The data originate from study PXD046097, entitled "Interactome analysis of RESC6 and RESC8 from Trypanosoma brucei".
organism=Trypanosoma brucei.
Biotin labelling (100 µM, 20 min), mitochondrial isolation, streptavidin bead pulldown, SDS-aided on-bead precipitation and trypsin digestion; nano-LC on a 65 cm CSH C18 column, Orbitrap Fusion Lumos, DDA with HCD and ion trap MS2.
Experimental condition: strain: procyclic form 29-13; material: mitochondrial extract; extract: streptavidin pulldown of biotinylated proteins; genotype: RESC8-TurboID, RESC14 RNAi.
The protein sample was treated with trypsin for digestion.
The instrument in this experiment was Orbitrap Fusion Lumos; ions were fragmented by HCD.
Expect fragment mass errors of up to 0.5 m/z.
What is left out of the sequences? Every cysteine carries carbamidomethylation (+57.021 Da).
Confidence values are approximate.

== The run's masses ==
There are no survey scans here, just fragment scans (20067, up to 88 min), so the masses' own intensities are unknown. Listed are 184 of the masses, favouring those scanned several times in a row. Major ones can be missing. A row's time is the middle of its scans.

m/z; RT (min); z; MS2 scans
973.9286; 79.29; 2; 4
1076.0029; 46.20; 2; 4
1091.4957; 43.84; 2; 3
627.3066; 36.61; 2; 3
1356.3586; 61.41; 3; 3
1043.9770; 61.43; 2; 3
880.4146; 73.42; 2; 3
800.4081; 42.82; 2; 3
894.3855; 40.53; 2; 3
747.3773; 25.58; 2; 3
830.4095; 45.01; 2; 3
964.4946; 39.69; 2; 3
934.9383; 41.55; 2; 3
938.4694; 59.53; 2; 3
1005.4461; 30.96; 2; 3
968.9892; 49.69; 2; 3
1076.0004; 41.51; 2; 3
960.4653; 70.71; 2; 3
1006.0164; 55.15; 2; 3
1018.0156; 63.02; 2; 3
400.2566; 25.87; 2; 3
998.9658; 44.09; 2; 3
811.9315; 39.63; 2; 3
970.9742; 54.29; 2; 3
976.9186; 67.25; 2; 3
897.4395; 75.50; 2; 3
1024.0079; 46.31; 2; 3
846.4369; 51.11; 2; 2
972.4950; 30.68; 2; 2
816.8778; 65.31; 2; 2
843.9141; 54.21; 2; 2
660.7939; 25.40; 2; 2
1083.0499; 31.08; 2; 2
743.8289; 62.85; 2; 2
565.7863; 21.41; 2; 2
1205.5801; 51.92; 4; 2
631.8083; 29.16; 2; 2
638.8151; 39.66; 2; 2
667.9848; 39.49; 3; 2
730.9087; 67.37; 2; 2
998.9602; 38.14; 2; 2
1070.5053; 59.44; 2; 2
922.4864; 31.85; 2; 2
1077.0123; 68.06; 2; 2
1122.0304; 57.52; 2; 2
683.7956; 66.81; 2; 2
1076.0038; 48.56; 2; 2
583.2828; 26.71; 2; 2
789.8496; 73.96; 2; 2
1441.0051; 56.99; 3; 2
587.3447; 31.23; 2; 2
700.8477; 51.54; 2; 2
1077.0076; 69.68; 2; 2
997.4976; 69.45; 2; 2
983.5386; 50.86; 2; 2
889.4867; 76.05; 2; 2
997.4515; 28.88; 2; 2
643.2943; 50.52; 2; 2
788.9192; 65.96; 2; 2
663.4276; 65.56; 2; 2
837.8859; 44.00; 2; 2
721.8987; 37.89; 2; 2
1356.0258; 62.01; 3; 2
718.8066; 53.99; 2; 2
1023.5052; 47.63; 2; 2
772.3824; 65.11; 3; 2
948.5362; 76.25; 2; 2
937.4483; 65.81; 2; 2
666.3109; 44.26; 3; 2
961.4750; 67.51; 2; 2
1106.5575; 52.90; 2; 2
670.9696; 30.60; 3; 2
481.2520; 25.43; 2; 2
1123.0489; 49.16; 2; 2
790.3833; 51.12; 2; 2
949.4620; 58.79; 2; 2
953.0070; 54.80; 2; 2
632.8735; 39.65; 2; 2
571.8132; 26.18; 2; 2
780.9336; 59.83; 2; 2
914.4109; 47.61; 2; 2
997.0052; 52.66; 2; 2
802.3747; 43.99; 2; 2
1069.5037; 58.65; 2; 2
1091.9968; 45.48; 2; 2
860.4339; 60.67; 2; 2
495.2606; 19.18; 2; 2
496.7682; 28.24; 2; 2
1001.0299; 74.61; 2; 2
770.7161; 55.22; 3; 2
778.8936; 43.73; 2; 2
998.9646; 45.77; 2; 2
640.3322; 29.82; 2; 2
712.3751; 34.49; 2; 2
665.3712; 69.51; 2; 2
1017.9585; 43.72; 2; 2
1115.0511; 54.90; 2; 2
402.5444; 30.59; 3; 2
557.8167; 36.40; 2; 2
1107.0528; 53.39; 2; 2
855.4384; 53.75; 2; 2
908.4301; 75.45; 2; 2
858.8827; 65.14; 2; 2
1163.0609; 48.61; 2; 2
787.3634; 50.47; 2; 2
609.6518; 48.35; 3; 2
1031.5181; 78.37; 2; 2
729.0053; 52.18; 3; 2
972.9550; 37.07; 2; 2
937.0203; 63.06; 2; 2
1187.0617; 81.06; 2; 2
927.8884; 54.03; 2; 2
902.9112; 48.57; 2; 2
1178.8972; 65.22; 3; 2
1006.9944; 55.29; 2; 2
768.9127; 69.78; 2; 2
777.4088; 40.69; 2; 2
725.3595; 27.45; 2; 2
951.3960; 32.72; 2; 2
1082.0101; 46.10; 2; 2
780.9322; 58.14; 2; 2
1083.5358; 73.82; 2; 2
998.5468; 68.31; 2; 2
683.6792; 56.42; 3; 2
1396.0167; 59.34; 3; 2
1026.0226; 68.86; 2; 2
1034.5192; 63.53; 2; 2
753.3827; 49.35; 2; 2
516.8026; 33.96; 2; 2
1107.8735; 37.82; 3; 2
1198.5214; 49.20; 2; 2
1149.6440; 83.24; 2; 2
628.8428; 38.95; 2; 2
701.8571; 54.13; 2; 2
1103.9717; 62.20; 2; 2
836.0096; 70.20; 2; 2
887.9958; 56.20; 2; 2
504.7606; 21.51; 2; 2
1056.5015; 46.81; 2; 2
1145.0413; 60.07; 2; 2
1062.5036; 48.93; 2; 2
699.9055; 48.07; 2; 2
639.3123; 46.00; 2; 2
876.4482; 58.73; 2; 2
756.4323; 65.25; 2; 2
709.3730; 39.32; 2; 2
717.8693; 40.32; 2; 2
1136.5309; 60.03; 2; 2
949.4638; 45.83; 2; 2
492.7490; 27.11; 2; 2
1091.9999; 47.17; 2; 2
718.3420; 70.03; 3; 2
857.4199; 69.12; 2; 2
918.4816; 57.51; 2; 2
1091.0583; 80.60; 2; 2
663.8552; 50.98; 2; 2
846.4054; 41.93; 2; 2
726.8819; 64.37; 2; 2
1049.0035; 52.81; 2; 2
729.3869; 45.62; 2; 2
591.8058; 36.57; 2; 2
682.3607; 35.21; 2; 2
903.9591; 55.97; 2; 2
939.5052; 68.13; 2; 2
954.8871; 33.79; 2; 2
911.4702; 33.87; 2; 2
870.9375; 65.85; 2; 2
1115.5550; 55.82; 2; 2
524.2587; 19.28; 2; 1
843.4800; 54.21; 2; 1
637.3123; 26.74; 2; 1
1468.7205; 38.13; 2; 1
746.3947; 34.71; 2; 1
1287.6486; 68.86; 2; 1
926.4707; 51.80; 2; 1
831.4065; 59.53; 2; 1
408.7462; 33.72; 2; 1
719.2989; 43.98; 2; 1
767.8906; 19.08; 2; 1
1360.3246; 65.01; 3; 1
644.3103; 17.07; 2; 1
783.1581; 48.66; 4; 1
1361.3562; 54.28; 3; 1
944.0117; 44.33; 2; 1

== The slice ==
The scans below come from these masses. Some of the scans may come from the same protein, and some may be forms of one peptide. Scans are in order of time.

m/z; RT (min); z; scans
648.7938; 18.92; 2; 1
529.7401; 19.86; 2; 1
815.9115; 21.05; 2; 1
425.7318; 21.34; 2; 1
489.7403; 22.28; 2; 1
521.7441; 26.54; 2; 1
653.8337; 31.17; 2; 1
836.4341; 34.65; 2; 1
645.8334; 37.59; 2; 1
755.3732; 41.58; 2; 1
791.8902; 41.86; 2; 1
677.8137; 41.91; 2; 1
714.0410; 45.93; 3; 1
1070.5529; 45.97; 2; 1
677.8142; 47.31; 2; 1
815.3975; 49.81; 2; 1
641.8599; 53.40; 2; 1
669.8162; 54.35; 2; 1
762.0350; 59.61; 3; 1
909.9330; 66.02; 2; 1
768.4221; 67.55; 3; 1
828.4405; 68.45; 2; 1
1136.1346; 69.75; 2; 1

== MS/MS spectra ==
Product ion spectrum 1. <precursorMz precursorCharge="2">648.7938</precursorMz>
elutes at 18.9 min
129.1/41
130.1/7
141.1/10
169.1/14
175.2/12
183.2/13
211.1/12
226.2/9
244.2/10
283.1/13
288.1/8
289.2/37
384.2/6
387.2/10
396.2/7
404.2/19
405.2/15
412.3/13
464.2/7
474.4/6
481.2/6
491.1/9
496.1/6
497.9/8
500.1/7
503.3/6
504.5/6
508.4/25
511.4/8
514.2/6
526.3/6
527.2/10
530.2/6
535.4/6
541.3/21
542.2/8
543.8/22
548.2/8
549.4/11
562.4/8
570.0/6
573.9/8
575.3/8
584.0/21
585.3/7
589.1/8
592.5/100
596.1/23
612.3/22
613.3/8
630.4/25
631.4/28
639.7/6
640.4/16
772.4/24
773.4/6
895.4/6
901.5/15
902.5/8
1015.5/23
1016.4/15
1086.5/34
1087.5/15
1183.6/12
Matched peaks: y1 +R 175.2 | y3 +GG 289.2 | y4 +D 404.2 | y5 +H 541.3 | y6 +A 612.3 | y7 +C 772.4 | y8 +E 901.5 | y9 +N 1015.5 | y10 +A 1086.5 | y10++ 543.8 | y11 +P 1183.6 | y11++ 592.5 | b2 +LP 211.1 | b4 +AN 396.2 | a2 183.2 | b5-NH3 or y9++ 508.4 | y5 isotope 542.2 | y6 isotope 613.3 | y7 isotope 773.4 | y8 isotope 902.5 | y9 isotope 1016.4 | y10 isotope 1087.5
Putative IDs:
  LPANECAHDGGR	99%

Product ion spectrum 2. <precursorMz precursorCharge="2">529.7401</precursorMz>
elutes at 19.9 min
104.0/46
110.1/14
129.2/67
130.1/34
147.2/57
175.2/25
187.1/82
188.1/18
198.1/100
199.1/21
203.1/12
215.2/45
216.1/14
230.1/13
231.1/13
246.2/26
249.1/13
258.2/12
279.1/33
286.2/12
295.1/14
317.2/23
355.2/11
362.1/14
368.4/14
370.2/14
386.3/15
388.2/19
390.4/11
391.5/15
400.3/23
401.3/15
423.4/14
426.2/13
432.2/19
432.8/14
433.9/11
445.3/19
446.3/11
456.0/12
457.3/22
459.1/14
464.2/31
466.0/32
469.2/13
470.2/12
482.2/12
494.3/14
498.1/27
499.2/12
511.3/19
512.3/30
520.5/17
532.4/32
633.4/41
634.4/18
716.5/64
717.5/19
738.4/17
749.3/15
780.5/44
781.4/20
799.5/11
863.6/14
Matched peaks: y1 +K 147.2 | y2 +V 246.2 | y3 +A 317.2 | y4 +A 388.2 | y5 +G 445.3 | y6 +S 532.4 | y7 +T 633.4 | y8 +M(+15.99) 780.5 | y9++ +M(+15.99) 464.2 | b2 +MM(+15.99) 279.1 | b3 +M(+15.99) 426.2 | y1-H2O 129.2 | y7 isotope 634.4 | y8 isotope 781.4
Putative IDs:
  MM(+15.99)M(+15.99)TSGAAVK	85%
  M(+15.99)MM(+15.99)TSGAAVK	10%
The fragments leave the site open.

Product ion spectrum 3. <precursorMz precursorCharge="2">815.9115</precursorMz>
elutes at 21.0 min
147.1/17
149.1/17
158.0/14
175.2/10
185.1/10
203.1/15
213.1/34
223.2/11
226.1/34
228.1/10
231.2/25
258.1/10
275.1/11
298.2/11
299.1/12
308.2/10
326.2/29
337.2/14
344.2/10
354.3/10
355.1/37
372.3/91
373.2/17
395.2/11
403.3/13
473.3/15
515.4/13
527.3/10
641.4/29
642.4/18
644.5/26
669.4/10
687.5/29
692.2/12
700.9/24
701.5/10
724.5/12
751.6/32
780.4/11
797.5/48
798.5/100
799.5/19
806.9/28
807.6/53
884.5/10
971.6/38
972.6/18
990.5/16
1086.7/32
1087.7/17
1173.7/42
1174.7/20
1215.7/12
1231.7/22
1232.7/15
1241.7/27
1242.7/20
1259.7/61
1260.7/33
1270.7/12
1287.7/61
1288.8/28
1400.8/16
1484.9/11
Matched peaks: y1 +K 147.1 | y2 +Q 275.1 | y3 +P 372.3 | y4 +T 473.3 | y6 +PA 641.4 | y7 +R 797.5 | y8 +S 884.5 | y9 +S 971.6 | y10 +D 1086.7 | y11 +S 1173.7 | y12 +N 1287.7 | y12++ 644.5 | y13 +L 1400.8 | y13++ 700.9 | y14++ +T 751.6 | b2 +ET 231.2 | b3 +L 344.2 | b9 990.5 | b12 +PAT 1259.7 | y2-NH3 258.1 | y3-H2O 354.3 | y12-NH3 1270.7 | b2-H2O 213.1 | b3-H2O 326.2 | b12-H2O 1241.7 | a2 203.1 | b5-H2O or y5-NH3 527.3 | b14 or y14-NH3 1484.9 | precursor-H2O++ 806.9 | y3 isotope 373.2 | y9 isotope 972.6 | y10 isotope 1087.7 | y11 isotope 1174.7 | b12-H2O isotope 1242.7 | b12 isotope 1260.7 | y12 isotope 1288.8
Putative IDs:
  ETLNSDSSRPATPQK	99%

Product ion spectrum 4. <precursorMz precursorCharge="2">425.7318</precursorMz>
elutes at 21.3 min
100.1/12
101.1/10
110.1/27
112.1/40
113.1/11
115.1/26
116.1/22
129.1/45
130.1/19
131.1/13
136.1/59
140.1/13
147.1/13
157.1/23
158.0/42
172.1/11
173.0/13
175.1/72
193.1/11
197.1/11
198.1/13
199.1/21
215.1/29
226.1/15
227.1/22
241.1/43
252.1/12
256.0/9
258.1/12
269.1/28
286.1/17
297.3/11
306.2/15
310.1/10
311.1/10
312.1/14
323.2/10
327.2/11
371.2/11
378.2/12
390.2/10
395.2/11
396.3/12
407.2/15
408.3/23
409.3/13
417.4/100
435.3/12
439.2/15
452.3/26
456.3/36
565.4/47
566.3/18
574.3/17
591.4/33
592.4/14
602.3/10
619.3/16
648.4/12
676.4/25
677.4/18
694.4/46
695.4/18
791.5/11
Matched peaks: y1 +R 175.1 | y3 +YG 395.2 | y4 +G 452.3 | y5 +I 565.4 | y6 +E 694.4 | b2 +RE 286.1 | b4 +IG 456.3 | b5 +Y 619.3 | b6 +G 676.4 | y1-H2O 157.1 | y2-NH3 215.1 | y3-NH3 378.2 | y4-NH3 435.3 | b2-NH3 269.1 | b4-NH3 439.2 | b5-NH3 602.3 | a1 129.1 | a2 258.1 | a3 371.2 | Imm-Y 136.1 | y5 isotope 566.3 | y6 isotope 695.4
Putative IDs:
  REIGYGR	99%

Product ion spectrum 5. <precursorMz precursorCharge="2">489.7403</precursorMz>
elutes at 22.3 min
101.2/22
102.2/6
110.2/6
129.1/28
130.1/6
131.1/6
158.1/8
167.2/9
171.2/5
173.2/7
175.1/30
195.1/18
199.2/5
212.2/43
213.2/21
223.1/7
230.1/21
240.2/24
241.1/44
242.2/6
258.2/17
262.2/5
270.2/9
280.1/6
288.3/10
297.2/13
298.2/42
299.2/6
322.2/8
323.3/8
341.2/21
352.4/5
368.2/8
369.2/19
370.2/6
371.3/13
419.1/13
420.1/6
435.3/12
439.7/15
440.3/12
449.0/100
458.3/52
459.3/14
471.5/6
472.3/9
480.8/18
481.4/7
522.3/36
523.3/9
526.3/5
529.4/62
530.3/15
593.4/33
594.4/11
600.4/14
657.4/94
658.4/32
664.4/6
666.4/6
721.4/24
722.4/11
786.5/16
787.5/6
Matched peaks: y1 +R 175.1 | y2 +M(+15.99) 322.2 | y3 +L 435.3 | y4 +S 522.3 | y5 +A 593.4 | y6 +A 664.4 | y7 +G 721.4 | b2 +QE 258.2 | b7 657.4 | y1-NH3 158.1 | b2-H2O 240.2 | b2-NH3 241.1 | b3-H2O 297.2 | b3-NH3 298.2 | b4-H2O 368.2 | b4-NH3 369.2 | b6-H2O 526.3 | a1 101.2 | a2 230.1 | precursor-H2O++ 480.8 | b4-NH3 isotope 370.2 | y4 isotope 523.3 | y5 isotope 594.4 | b7 isotope 658.4 | y7 isotope 722.4
Putative IDs:
  QEGAASLM(+15.99)R	99%

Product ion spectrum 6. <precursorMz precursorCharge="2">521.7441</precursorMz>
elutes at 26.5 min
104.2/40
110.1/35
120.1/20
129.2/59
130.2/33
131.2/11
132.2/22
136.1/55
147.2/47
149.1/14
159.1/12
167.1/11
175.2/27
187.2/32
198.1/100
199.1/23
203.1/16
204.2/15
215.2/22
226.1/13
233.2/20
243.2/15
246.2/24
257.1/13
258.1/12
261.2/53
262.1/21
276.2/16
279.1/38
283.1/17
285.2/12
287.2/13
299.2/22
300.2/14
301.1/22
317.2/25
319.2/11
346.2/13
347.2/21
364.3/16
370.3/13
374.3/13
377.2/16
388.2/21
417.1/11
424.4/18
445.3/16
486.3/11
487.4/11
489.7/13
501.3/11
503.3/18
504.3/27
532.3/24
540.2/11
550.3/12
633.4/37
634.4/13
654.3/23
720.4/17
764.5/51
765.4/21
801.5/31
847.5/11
Compared with scan 2, the neutral mass is about 15.99 Da lighter. The peaks in common include scan 2's b2, y1, y2, y3, y4, y5, y6 and y7. Shifted by that mass: scan 2's y8 to 764.5.
Matched peaks: y1 +K 147.2 | y2 +V 246.2 | y3 +A 317.2 | y4 +A 388.2 | y5 +G 445.3 | y6 +S 532.3 | y7 +T 633.4 | y8 +M 764.5 | b2 +MM(+15.99) 279.1 | y1-H2O 129.2 | y4-H2O 370.3 | y7 isotope 634.4 | y8 isotope 765.4
Putative IDs:
  MM(+15.99)MTSGAAVK	90%
  M(+15.99)MMTSGAAVK	5%
The fragments leave the site open.

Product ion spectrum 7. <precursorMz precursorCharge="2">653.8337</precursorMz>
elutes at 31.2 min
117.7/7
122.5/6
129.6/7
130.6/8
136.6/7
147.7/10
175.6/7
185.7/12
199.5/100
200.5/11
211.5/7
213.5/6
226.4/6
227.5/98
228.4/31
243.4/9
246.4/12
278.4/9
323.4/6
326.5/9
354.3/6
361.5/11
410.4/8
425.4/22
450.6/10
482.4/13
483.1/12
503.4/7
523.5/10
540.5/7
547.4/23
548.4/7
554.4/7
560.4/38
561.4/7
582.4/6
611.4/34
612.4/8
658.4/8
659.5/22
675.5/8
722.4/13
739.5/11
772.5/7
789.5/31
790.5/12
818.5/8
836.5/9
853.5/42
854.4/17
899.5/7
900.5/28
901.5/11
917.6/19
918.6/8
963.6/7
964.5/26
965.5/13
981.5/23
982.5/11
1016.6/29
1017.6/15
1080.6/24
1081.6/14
Matched peaks: y2 +MK 278.4 | y3 +M(+15.99) 425.4 | y4 +E 554.4 | y5 +G 611.4 | y6 +Q 739.5 | y7 +N 853.5 | y8 +Q 981.5 | y9 +V 1080.6 | b2 +LL 227.5 | b3 +V 326.5 | y6-NH3 722.4 | y7-NH3 836.5 | y8-H2O 963.6 | y8-NH3 964.5 | a5 540.5 | y5 isotope 612.4 | y7 isotope 854.4 | y8-NH3 isotope 965.5 | y8 isotope 982.5 | y9 isotope 1081.6
Putative IDs:
  LLVQNQGEM(+15.99)MK	75%
  LLVQNQGEMM(+15.99)K	25%
The fragments leave the site open.

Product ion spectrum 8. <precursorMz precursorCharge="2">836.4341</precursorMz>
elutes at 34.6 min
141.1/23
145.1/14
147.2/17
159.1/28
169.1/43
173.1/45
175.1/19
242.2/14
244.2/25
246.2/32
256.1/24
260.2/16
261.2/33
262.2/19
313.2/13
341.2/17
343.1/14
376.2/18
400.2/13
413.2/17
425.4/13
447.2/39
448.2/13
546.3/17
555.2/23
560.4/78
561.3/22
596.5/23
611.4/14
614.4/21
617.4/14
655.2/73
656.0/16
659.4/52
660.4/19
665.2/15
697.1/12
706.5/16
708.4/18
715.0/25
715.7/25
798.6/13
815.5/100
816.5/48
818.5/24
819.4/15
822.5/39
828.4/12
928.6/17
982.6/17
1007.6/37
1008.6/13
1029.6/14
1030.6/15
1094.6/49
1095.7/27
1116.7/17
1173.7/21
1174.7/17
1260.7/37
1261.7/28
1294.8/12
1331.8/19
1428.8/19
Matched peaks: y1 +K 147.2 | y2 +N 261.2 | y3 +D 376.2 | y4 +A 447.2 | y5 +V 546.3 | y6 +A 617.4 | y8 +PT 815.5 | y9 +L 928.6 | y10 +T 1029.6 | y11 +S 1116.7 | y12 +G 1173.7 | y13 +S 1260.7 | y14 +A 1331.8 | y15 +P 1428.8 | y15++ 715.0 | b2 +TA 173.1 | b3 +A 244.2 | b4 +P 341.2 | a2 145.1 | a4 313.2 | y4 isotope 448.2 | y8 isotope 816.5 | y12 isotope 1174.7 | y13 isotope 1261.7
Putative IDs:
  TAAPASGSTLPTAVADNK	99%

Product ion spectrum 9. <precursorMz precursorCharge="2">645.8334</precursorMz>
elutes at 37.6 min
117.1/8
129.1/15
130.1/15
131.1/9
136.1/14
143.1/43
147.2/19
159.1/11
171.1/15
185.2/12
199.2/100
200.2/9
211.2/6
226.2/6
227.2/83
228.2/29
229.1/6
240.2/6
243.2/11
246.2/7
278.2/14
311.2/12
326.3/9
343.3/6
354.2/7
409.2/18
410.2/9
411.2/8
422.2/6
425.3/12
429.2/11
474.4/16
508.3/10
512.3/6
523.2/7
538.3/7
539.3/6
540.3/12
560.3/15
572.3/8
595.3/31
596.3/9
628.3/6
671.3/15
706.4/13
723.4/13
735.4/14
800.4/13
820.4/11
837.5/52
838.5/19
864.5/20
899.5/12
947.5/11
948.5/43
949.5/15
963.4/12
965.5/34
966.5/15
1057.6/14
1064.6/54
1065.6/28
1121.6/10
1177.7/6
Matched peaks: y1 +K 147.2 | y2 +M 278.2 | y3 +M 409.2 | y4 +E 538.3 | y5 +G 595.3 | y6 +Q 723.4 | y7 +N 837.5 | y8 +Q 965.5 | y9 +V 1064.6 | y10 +L 1177.7 | b2 +LL 227.2 | b3 +V 326.3 | y1-H2O 129.1 | y6-NH3 706.4 | y7-NH3 820.4 | y8-H2O 947.5 | y8-NH3 948.5 | y8-H2O++ 474.4 | b7-H2O 735.4 | b8-H2O 864.5 | a2 199.2 | y5 isotope 596.3 | y7 isotope 838.5 | y8-NH3 isotope 949.5 | y8 isotope 966.5 | y9 isotope 1065.6
Putative IDs:
  LLVQNQGEMMK	99%

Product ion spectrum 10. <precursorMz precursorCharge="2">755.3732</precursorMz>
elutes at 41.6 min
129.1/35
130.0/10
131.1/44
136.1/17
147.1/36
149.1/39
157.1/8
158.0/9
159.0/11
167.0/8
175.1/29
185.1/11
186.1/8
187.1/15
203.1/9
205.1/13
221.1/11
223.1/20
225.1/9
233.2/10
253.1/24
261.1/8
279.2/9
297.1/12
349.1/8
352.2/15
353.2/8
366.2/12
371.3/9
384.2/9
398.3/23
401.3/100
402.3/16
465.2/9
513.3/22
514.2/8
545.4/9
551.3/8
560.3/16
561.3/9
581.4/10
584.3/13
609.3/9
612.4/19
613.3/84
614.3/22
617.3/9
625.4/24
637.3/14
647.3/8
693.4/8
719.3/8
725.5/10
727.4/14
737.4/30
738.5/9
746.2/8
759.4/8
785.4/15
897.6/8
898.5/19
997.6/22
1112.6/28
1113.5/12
Matched peaks: y1 +R 175.1 | y3 +PE 401.3 | y5 +PD 613.3 | y7 +GD 785.4 | y8 +I 898.5 | y9 +V 997.6 | y10 +D 1112.6 | y11++ +H 625.4 | b2 +FL 261.1 | b3 +H 398.3 | b4 +D 513.3 | b5 +V 612.4 | b6 +I 725.5 | b8 +GD 897.6 | y1-H2O 157.1 | a2 233.2 | a5 584.3 | y3-NH3 or y7-H2O++ 384.2 | y3 isotope 402.3 | b4 isotope 514.2 | y5 isotope 614.3 | y10 isotope 1113.5
Putative IDs:
  FLHDVIGDPDPER	99%

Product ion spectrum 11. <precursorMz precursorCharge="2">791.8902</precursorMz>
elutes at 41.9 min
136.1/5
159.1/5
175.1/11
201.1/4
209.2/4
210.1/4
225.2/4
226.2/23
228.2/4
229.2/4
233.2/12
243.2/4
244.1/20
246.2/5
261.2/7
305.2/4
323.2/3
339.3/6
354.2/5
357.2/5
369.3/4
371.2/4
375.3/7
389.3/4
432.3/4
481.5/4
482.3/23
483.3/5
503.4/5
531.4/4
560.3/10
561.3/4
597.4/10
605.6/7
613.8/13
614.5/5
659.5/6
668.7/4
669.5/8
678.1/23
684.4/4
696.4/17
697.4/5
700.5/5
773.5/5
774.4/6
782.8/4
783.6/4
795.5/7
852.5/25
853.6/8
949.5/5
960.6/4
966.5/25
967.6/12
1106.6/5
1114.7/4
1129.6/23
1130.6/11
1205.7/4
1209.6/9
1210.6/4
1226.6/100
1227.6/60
Matched peaks: y1 +R 175.1 | y3 +CF 482.3 | y4 +D 597.4 | y5 +V 696.4 | y6 +V 795.5 | y7 +G 852.5 | y8 +N 966.5 | y9 +Y 1129.6 | y10 +P 1226.6 | y10++ 613.8 | y11++ +K 678.1 | b2 +LD 229.2 | b3 +K 357.2 | y2-NH3 305.2 | y8-NH3 949.5 | y10-NH3 1209.6 | b3-H2O 339.3 | a2 201.1 | Imm-Y 136.1 | y3 isotope 483.3 | y5 isotope 697.4 | y7 isotope 853.6 | y8 isotope 967.6 | y9 isotope 1130.6 | y10-NH3 isotope 1210.6 | y10 isotope 1227.6
Putative IDs:
  LDKPYNGVVDCFR	99%

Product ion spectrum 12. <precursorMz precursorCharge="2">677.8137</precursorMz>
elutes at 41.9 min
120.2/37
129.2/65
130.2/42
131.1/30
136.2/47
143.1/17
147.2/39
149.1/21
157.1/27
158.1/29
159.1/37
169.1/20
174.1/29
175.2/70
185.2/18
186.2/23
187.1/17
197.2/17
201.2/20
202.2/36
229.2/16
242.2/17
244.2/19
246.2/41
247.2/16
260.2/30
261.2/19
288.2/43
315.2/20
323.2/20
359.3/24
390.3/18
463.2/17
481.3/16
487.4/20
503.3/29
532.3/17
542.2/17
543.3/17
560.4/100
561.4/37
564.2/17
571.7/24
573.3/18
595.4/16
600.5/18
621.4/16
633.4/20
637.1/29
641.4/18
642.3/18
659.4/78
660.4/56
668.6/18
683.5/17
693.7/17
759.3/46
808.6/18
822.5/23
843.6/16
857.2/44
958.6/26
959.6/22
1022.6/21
Matched peaks: y1 +K 147.2 | y2 +I 260.2 | y3 +V 359.3 | y4 +Q 487.4 | y5 +L 600.5 | y8 +DCM(+15.99) 1022.6 | b2 +NS 202.2 | y1-H2O 129.2 | y2-H2O 242.2 | b2-NH3 185.2 | b3-H2O 315.2 | a2 174.1
Putative IDs:
  NSMDCM(+15.99)LQVIK	85%

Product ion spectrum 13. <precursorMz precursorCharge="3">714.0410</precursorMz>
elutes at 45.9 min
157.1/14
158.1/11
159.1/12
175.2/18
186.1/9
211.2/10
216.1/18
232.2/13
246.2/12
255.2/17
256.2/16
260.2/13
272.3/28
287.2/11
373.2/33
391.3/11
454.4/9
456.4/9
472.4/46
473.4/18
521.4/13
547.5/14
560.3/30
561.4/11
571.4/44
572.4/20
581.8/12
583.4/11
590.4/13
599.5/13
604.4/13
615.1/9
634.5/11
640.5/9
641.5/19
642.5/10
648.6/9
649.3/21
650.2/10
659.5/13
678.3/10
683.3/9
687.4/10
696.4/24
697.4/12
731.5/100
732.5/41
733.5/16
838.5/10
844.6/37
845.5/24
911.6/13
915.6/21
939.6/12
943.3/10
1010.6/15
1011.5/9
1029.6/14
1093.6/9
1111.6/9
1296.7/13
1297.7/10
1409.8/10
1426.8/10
Matched peaks: y1 +R 175.2 | y2 +P 272.3 | y3 +T 373.2 | y4 +V 472.4 | y5 +V 571.4 | y6 +C 731.5 | y7 +L 844.6 | y8 +A 915.6 | y9 +N 1029.6 | y14 1426.8 | y18++ 943.3 | b10 939.6 | b11 +A 1010.6 | b12 +T 1111.6 | b14 +NA 1296.7 | b15 +L 1409.8 | y2-NH3 255.2 | y4-H2O 454.4 | b12-H2O 1093.6 | b12-H2O++ 547.5 | b13-H2O++ 604.4 | a4 391.3 | b2 or y1-H2O 157.1 | b7-H2O or b15-H2O++ 696.4 | y4 isotope 473.4 | y5 isotope 572.4 | y6 isotope 732.5 | y7 isotope 845.5 | b11 isotope 1011.5 | b14 isotope 1297.7
Putative IDs:
  VGVYASHGPAATNALCVVTPR	99%

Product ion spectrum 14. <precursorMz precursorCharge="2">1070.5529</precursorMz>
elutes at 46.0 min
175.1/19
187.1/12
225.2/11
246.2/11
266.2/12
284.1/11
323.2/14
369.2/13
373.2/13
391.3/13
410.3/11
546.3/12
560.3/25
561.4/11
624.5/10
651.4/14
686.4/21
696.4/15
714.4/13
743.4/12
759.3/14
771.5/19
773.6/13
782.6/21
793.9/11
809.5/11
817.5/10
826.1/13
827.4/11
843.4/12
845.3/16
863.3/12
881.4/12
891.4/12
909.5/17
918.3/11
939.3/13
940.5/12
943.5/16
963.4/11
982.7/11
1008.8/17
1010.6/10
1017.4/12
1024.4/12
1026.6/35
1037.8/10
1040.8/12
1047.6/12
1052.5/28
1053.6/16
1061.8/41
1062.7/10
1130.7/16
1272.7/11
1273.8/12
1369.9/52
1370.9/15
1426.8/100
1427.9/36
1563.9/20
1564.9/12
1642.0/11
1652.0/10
Same neutral mass as scan 13, at another charge and at about the same time. Recurring here: scan 13's b11, y1, y3 and y14.
Matched peaks: y1 +R 175.1 | y3 +TP 373.2 | y10 1130.7 | y12 +AA 1272.7 | y13 +P 1369.9 | y14 +G 1426.8 | y15 +H 1563.9 | y15++ 782.6 | b7 714.4 | b8 +G 771.5 | b11 +PAA 1010.6 | b7-H2O 696.4 | b17-NH3 1652.0 | a4 391.3 | a7 686.4 | a8 743.4 | y16++ or b17-H2O++ 826.1 | precursor-H2O++ 1061.8 | y13 isotope 1370.9 | y14 isotope 1427.9 | y15 isotope 1564.9
Putative IDs:
  VGVYASHGPAATNALCVVTPR	90%

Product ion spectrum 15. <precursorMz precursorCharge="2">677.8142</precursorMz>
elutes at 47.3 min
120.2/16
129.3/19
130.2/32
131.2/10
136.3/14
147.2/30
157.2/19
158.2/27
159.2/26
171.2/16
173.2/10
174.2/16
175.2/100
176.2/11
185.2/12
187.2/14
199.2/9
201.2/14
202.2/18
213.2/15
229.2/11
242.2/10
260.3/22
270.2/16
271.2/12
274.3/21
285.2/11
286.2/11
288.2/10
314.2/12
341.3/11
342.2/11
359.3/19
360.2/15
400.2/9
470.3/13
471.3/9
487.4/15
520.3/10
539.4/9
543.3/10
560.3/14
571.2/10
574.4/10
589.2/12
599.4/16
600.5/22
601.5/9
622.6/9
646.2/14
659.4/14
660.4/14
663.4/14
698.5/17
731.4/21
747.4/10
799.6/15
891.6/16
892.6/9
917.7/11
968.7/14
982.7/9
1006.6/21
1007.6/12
Same precursor as scan 12, but 5 min later. A modification may sit on another residue here, which would move the fragments between the two sites. The peaks in common include that scan's b2, y1, y2, y3, y4 and y5.
Matched peaks: y1 +K 147.2 | y2 +I 260.3 | y3 +V 359.3 | y4 +Q 487.4 | y5 +L 600.5 | y6 +M 731.4 | y7 +C 891.6 | y8 +D 1006.6 | b2 +NS 202.2 | y1-NH3 130.2 | y2-H2O 242.2 | y3-H2O 341.3 | y4-NH3 470.3 | a2 174.2 | y5 isotope 601.5 | y7 isotope 892.6 | y8 isotope 1007.6
Putative IDs:
  NSM(+15.99)DCMLQVIK	98%

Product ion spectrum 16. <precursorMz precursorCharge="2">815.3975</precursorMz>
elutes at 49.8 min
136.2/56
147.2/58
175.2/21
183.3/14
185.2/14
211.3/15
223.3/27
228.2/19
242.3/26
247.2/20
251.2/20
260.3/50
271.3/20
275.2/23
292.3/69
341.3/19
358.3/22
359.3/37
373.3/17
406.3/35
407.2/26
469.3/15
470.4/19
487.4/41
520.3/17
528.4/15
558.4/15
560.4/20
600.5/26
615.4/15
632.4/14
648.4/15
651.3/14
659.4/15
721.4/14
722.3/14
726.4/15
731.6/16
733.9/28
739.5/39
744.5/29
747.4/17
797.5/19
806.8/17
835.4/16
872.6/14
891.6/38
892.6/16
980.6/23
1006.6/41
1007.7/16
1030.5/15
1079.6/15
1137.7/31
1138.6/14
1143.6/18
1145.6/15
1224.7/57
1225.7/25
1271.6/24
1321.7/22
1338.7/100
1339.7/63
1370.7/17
Relative to scan 15, this peptide measures about 275.17 Da heavier. Shared peaks include scan 15's y1, y2, y3, y4, y5, y6, y7 and y8.
Matched peaks: y1 +K 147.2 | y2 +I 260.3 | y3 +V 359.3 | y4 +Q 487.4 | y5 +L 600.5 | y6 +M 731.6 | y7 +C 891.6 | y8 +D 1006.6 | y9 +M 1137.7 | y10 +S 1224.7 | y11 +N 1338.7 | b2 +YK 292.3 | b3 +N 406.3 | b6 +SMD 739.5 | b8 +CM 1030.5 | b9 +L 1143.6 | b10 +Q 1271.6 | b11 +V 1370.7 | y2-H2O 242.3 | y3-H2O 341.3 | y4-H2O 469.3 | y4-NH3 470.4 | y11-NH3 1321.7 | b2-NH3 275.2 | b6-H2O 721.4 | precursor-H2O++ 806.8 | y7 isotope 892.6 | y8 isotope 1007.7 | y9 isotope 1138.6 | y10 isotope 1225.7 | y11 isotope 1339.7
Putative IDs:
  YKNSMDCMLQVIK	99%

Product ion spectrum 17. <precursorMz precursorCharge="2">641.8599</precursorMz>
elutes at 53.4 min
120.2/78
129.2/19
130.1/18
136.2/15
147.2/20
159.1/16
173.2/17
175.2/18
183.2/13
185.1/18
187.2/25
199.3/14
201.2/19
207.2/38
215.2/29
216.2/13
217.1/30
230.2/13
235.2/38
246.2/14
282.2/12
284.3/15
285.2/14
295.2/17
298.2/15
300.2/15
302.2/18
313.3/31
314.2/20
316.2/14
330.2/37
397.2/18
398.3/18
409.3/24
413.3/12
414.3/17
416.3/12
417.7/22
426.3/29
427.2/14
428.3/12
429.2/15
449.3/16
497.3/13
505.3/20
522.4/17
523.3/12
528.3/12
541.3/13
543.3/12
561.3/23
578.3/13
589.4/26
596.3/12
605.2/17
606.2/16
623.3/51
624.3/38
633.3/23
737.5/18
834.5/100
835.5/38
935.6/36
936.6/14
Matched peaks: y1 +K 147.2 | y2 +V 246.2 | y3 +Y 409.3 | y4 +L 522.4 | y6 +SQ 737.5 | y7 +P 834.5 | y8 +T 935.6 | b2 +FS 235.2 | b4 +LT 449.3 | y4-NH3 505.3 | b2-H2O 217.1 | b3-H2O 330.2 | b5-H2O 528.3 | a2 207.2 | Imm-Y 136.2 | y7 isotope 835.5 | y8 isotope 936.6
Putative IDs:
  FSLTPSQLYVK	99%

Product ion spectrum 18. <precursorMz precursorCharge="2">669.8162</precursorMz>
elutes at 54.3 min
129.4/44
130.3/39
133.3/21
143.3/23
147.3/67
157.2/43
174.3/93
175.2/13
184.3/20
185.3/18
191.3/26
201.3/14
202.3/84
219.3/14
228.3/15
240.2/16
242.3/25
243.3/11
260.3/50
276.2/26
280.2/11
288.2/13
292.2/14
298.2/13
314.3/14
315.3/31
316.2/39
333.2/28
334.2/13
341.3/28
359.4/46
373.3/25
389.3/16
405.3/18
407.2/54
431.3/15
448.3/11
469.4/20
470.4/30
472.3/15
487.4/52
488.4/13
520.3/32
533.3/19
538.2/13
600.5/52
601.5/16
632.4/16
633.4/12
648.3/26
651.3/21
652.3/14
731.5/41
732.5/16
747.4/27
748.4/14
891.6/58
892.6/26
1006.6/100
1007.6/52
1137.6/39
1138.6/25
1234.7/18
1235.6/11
Compared with scan 12, the neutral mass is about 16.00 Da lighter. The peaks in common include scan 12's b2, y1, y2, y3, y4 and y5. Shifted by that mass: scan 12's y8 to 1006.6.
Matched peaks: y1 +K 147.3 | y2 +I 260.3 | y3 +V 359.4 | y4 +Q 487.4 | y5 +L 600.5 | y6 +M 731.5 | y7 +C 891.6 | y8 +D 1006.6 | y9 +M 1137.6 | b2 +NS 202.3 | b3 +M 333.2 | b4 +D 448.3 | y2-H2O 242.3 | y3-H2O 341.3 | y4-H2O 469.4 | y4-NH3 470.4 | b2-H2O 184.3 | b3-H2O 315.3 | b3-NH3 316.2 | b4-NH3 431.3 | a2 174.3 | y4 isotope 488.4 | y5 isotope 601.5 | y6 isotope 732.5 | y7 isotope 892.6 | y8 isotope 1007.6 | y9 isotope 1138.6
Putative IDs:
  NSMDCMLQVIK	99%

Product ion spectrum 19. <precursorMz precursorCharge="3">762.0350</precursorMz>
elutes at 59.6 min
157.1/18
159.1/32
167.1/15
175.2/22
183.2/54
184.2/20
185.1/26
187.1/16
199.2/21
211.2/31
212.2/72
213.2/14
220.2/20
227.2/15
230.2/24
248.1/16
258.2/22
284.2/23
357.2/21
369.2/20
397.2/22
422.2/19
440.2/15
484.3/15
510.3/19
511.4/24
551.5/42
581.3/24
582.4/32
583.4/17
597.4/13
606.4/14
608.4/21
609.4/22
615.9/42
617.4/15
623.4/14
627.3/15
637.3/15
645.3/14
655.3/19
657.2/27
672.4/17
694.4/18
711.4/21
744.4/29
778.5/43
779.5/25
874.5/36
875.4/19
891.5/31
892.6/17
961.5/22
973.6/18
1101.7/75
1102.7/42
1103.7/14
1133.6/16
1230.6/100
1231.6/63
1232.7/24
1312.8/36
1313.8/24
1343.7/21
Matched peaks: y1 +R 175.2 | y3 +HG 369.2 | y4 +A 440.2 | y5 +A 511.4 | y6 +A 582.4 | y7 +E 711.4 | y8 +Y 874.5 | y9 +V 973.6 | y10 +C 1133.6 | y11 +P 1230.6 | y11++ 615.9 | y12 +L 1343.7 | y12++ 672.4 | b2 +CS 248.1 | y1-H2O 157.1 | y4-H2O 422.2 | y7-NH3 694.4 | b2-H2O 230.2 | b14-H2O++ 778.5 | a2 220.2 | y8 isotope 875.4 | y11 isotope 1231.6
Putative IDs:
  CSPSPDALLLPCVYEAAAHGR	99%

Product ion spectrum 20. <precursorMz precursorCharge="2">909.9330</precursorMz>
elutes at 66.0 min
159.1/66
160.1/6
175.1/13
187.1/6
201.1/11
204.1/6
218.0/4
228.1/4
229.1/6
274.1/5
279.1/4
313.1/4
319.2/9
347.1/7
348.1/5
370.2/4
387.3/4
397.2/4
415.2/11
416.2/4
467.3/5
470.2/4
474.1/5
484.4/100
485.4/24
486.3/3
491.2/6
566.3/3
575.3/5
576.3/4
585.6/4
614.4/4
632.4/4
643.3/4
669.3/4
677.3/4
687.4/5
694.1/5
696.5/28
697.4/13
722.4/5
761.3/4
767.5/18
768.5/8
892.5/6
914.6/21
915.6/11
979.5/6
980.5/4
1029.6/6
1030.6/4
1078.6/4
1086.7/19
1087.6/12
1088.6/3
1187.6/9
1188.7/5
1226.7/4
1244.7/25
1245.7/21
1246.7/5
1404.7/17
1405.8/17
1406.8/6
Matched peaks: y1 +R 175.1 | y2 +V 274.1 | y4 +PL 484.4 | y6 +PD 696.5 | y7 +A 767.5 | y8 +F 914.6 | y9 +D 1029.6 | y10 +G 1086.7 | y11 +T 1187.6 | y12 +G 1244.7 | y13 +C 1404.7 | b2 +DL 229.1 | b3 +W 415.2 | b4 +C 575.3 | b5 +G 632.4 | y3-NH3 370.2 | y4-NH3 467.3 | y12-H2O 1226.7 | b3-H2O 397.2 | a2 201.1 | Imm-W 159.1 | b3 isotope 416.2 | y4 isotope 485.4 | y6 isotope 697.4 | y7 isotope 768.5 | y8 isotope 915.6 | y9 isotope 1030.6 | y10 isotope 1087.6 | y11 isotope 1188.7 | y12 isotope 1245.7 | y13 isotope 1405.8
Putative IDs:
  DLWCGTGDFAPDPLVR	99%

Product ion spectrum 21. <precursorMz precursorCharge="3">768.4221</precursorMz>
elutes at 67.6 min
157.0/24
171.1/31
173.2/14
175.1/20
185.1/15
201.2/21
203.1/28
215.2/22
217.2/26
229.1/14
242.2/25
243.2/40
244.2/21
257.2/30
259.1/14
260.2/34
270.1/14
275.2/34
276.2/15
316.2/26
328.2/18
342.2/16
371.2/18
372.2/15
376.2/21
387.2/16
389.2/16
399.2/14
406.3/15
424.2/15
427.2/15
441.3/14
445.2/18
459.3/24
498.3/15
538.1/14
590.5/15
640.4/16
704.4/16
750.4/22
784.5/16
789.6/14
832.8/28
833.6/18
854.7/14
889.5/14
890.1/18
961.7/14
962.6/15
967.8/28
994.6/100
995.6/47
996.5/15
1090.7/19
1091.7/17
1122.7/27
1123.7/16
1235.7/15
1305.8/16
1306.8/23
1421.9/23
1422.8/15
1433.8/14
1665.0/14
Matched peaks: y1 +R 175.1 | y5 784.5 | y7 +PI 994.6 | y8 +K 1122.7 | y9 +L 1235.7 | y10 +A 1306.8 | y11 +D 1421.9 | y13++ +GV 789.6 | y15++ +LS 889.5 | y17++ +GV 967.8 | b2 +GI 171.1 | b3 +A 242.2 | b6 +GAG 427.2 | b16++ 704.4 | y2-NH3 376.2 | y14 or b18-H2O 1665.0 | y7 isotope 995.6 | y11 isotope 1422.8
Putative IDs:
  GIAGAGVLSGVDALKPIYVEW(+31.99)R	85%

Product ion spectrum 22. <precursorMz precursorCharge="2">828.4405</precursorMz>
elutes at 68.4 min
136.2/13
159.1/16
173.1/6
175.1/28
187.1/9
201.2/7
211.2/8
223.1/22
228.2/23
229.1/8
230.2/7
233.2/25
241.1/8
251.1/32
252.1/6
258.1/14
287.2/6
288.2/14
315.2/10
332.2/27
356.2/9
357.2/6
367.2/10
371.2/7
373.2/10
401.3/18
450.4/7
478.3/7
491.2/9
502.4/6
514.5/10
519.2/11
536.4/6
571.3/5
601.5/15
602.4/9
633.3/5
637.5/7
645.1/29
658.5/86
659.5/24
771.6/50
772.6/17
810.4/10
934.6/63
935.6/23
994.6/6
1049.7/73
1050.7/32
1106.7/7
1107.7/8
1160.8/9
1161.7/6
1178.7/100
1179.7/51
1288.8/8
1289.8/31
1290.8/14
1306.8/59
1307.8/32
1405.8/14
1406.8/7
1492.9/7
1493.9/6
Matched peaks: y1 +R 175.1 | y2 +L 288.2 | y3 +L 401.3 | y4 +L 514.5 | y5 +S 601.5 | y6 +G 658.5 | y7 +L 771.6 | y8 +Y 934.6 | y9 +D 1049.7 | y10 +E 1178.7 | y11 +Q 1306.8 | y12 +V 1405.8 | y13 +S 1492.9 | b2 +YS 251.1 | b4 +VQ 478.3 | y10-H2O 1160.8 | y11-H2O 1288.8 | y11-H2O++ 645.1 | b2-H2O 233.2 | b3-H2O 332.2 | a2 223.1 | a4 450.4 | y6 isotope 659.5 | y7 isotope 772.6 | y8 isotope 935.6 | y9 isotope 1050.7 | y10 isotope 1179.7 | y11 isotope 1307.8 | y12 isotope 1406.8 | y13 isotope 1493.9
Putative IDs:
  YSVQEDYLGSLLLR	99%

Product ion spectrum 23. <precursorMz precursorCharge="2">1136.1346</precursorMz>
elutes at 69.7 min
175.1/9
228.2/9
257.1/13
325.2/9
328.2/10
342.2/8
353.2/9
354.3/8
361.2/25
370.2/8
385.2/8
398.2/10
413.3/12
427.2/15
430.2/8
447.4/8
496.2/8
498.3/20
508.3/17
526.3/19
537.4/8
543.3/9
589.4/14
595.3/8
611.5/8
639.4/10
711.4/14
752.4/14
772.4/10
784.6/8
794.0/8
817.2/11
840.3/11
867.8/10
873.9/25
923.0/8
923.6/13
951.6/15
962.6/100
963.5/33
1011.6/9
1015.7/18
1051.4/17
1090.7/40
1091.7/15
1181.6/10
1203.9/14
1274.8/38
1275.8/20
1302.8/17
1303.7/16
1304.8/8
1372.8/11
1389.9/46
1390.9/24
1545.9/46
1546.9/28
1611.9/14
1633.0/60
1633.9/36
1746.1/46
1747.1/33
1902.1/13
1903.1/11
Against scan 21, this peptide measures about 31.99 Da lighter. The peaks in common include scan 21's b6 and y1. Moved by the same mass: scan 21's y5 to 752.4, y7 to 962.6, y8 to 1090.7, y9 to 1203.9, y10 to 1274.8.
Matched peaks: y1 +R 175.1 | y2 +W 361.2 | y4 +VE 589.4 | y5 +Y 752.4 | y7 +PI 962.6 | y8 +K 1090.7 | y9 +L 1203.9 | y10 +A 1274.8 | y11 +D 1389.9 | y13 +GV 1545.9 | y14 +S 1633.0 | y14++ 817.2 | y15 +L 1746.1 | y15++ 873.9 | y17 +GV 1902.1 | y17++ 951.6 | y19++ +GA 1015.7 | y20++ +A 1051.4 | b5 370.2 | b6 +G 427.2 | b7 +V 526.3 | b8 +L 639.4 | y11-NH3 1372.8 | b7-H2O 508.3 | a5 342.2 | a8 611.5 | y7 isotope 963.5 | y8 isotope 1091.7 | y10 isotope 1275.8 | y11 isotope 1390.9 | y13 isotope 1546.9 | y14 isotope 1633.9 | y15 isotope 1747.1 | y17 isotope 1903.1
Putative IDs:
  GIAGAGVLSGVDALKPIYVEWR	99%

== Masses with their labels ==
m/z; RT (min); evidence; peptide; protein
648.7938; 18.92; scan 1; LPANECAHDGGR; Nucleoside-diphosphate kinase (Q38AP0)
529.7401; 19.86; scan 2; MM(+15.99)M(+15.99)TSGAAVK (site uncertain); ADP/ATP translocase (Q388C4)
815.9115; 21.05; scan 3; ETLNSDSSRPATPQK; Tb03.30P12.690
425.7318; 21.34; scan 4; REIGYGR; Tb03.27F10.740
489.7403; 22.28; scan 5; QEGAASLM(+15.99)R; ADP/ATP translocase (Q388C4)
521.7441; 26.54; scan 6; MM(+15.99)MTSGAAVK (site uncertain); ADP/ATP translocase (Q388C4)
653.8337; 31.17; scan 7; LLVQNQGEM(+15.99)MK (site uncertain); ADP/ATP translocase (Q388C4)
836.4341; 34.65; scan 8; TAAPASGSTLPTAVADNK; Tb08.5H5.450
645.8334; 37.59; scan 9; LLVQNQGEMMK; ADP/ATP translocase (Q388C4)
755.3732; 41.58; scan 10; FLHDVIGDPDPER; Nucleoside-diphosphate kinase (Q38AP0)
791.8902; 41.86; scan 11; LDKPYNGVVDCFR; ADP/ATP translocase (Q388C4)
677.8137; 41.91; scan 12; NSMDCM(+15.99)LQVIK; ADP/ATP translocase (Q388C4)
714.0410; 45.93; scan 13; VGVYASHGPAATNALCVVTPR; Tb03.30P12.690
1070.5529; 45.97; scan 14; VGVYASHGPAATNALCVVTPR; Tb03.30P12.690
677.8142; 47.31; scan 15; NSM(+15.99)DCMLQVIK; ADP/ATP translocase (Q388C4)
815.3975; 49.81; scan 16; YKNSMDCMLQVIK; ADP/ATP translocase (Q388C4)
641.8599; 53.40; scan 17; FSLTPSQLYVK; Nucleoside-diphosphate kinase (Q38AP0)
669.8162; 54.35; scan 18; NSMDCMLQVIK; ADP/ATP translocase (Q388C4)
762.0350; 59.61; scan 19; CSPSPDALLLPCVYEAAAHGR; Tb08.5H5.450
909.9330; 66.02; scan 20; DLWCGTGDFAPDPLVR; Nucleoside-diphosphate kinase (Q38AP0)
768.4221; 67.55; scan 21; GIAGAGVLSGVDALKPIYVEW(+31.99)R; ADP/ATP translocase (Q388C4)
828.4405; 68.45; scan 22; YSVQEDYLGSLLLR; Nucleoside-diphosphate kinase (Q38AP0)
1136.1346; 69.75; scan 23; GIAGAGVLSGVDALKPIYVEWR; ADP/ATP translocase (Q388C4)

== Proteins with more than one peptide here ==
- Scans 1, 10, 17, 20 and 22: 5 peptides of Nucleoside-diphosphate kinase (Tb10.6k15.3460, Q38AP0). These scans cover residues 1908-1921, 1985-1996, 2139-2149, 2215-2227 and 2271-2286 of its 2521 residues.
- Scans 2, 5, 6, 7, 9, 11, 12, 15, 16, 18, 21 and 23: 7 peptides of ADP/ATP translocase (Tb10.61.1810, Q388C4). These scans cover residues 40-50, 54-66, 243-274 and 283-304 of its 307 residues.
- Scans 3, 13 and 14: 2 peptides of Starmaker (Tb03.30P12.690, Q57ZC1). These scans cover residues 20-40 and 228-242 of its 867 residues.
- Scans 8 and 19: 2 peptides of REH2 DRSM domain-containing protein (Tb08.5H5.450, Q57UJ4). These scans cover residues 299-316 and 391-411 of its 1048 residues.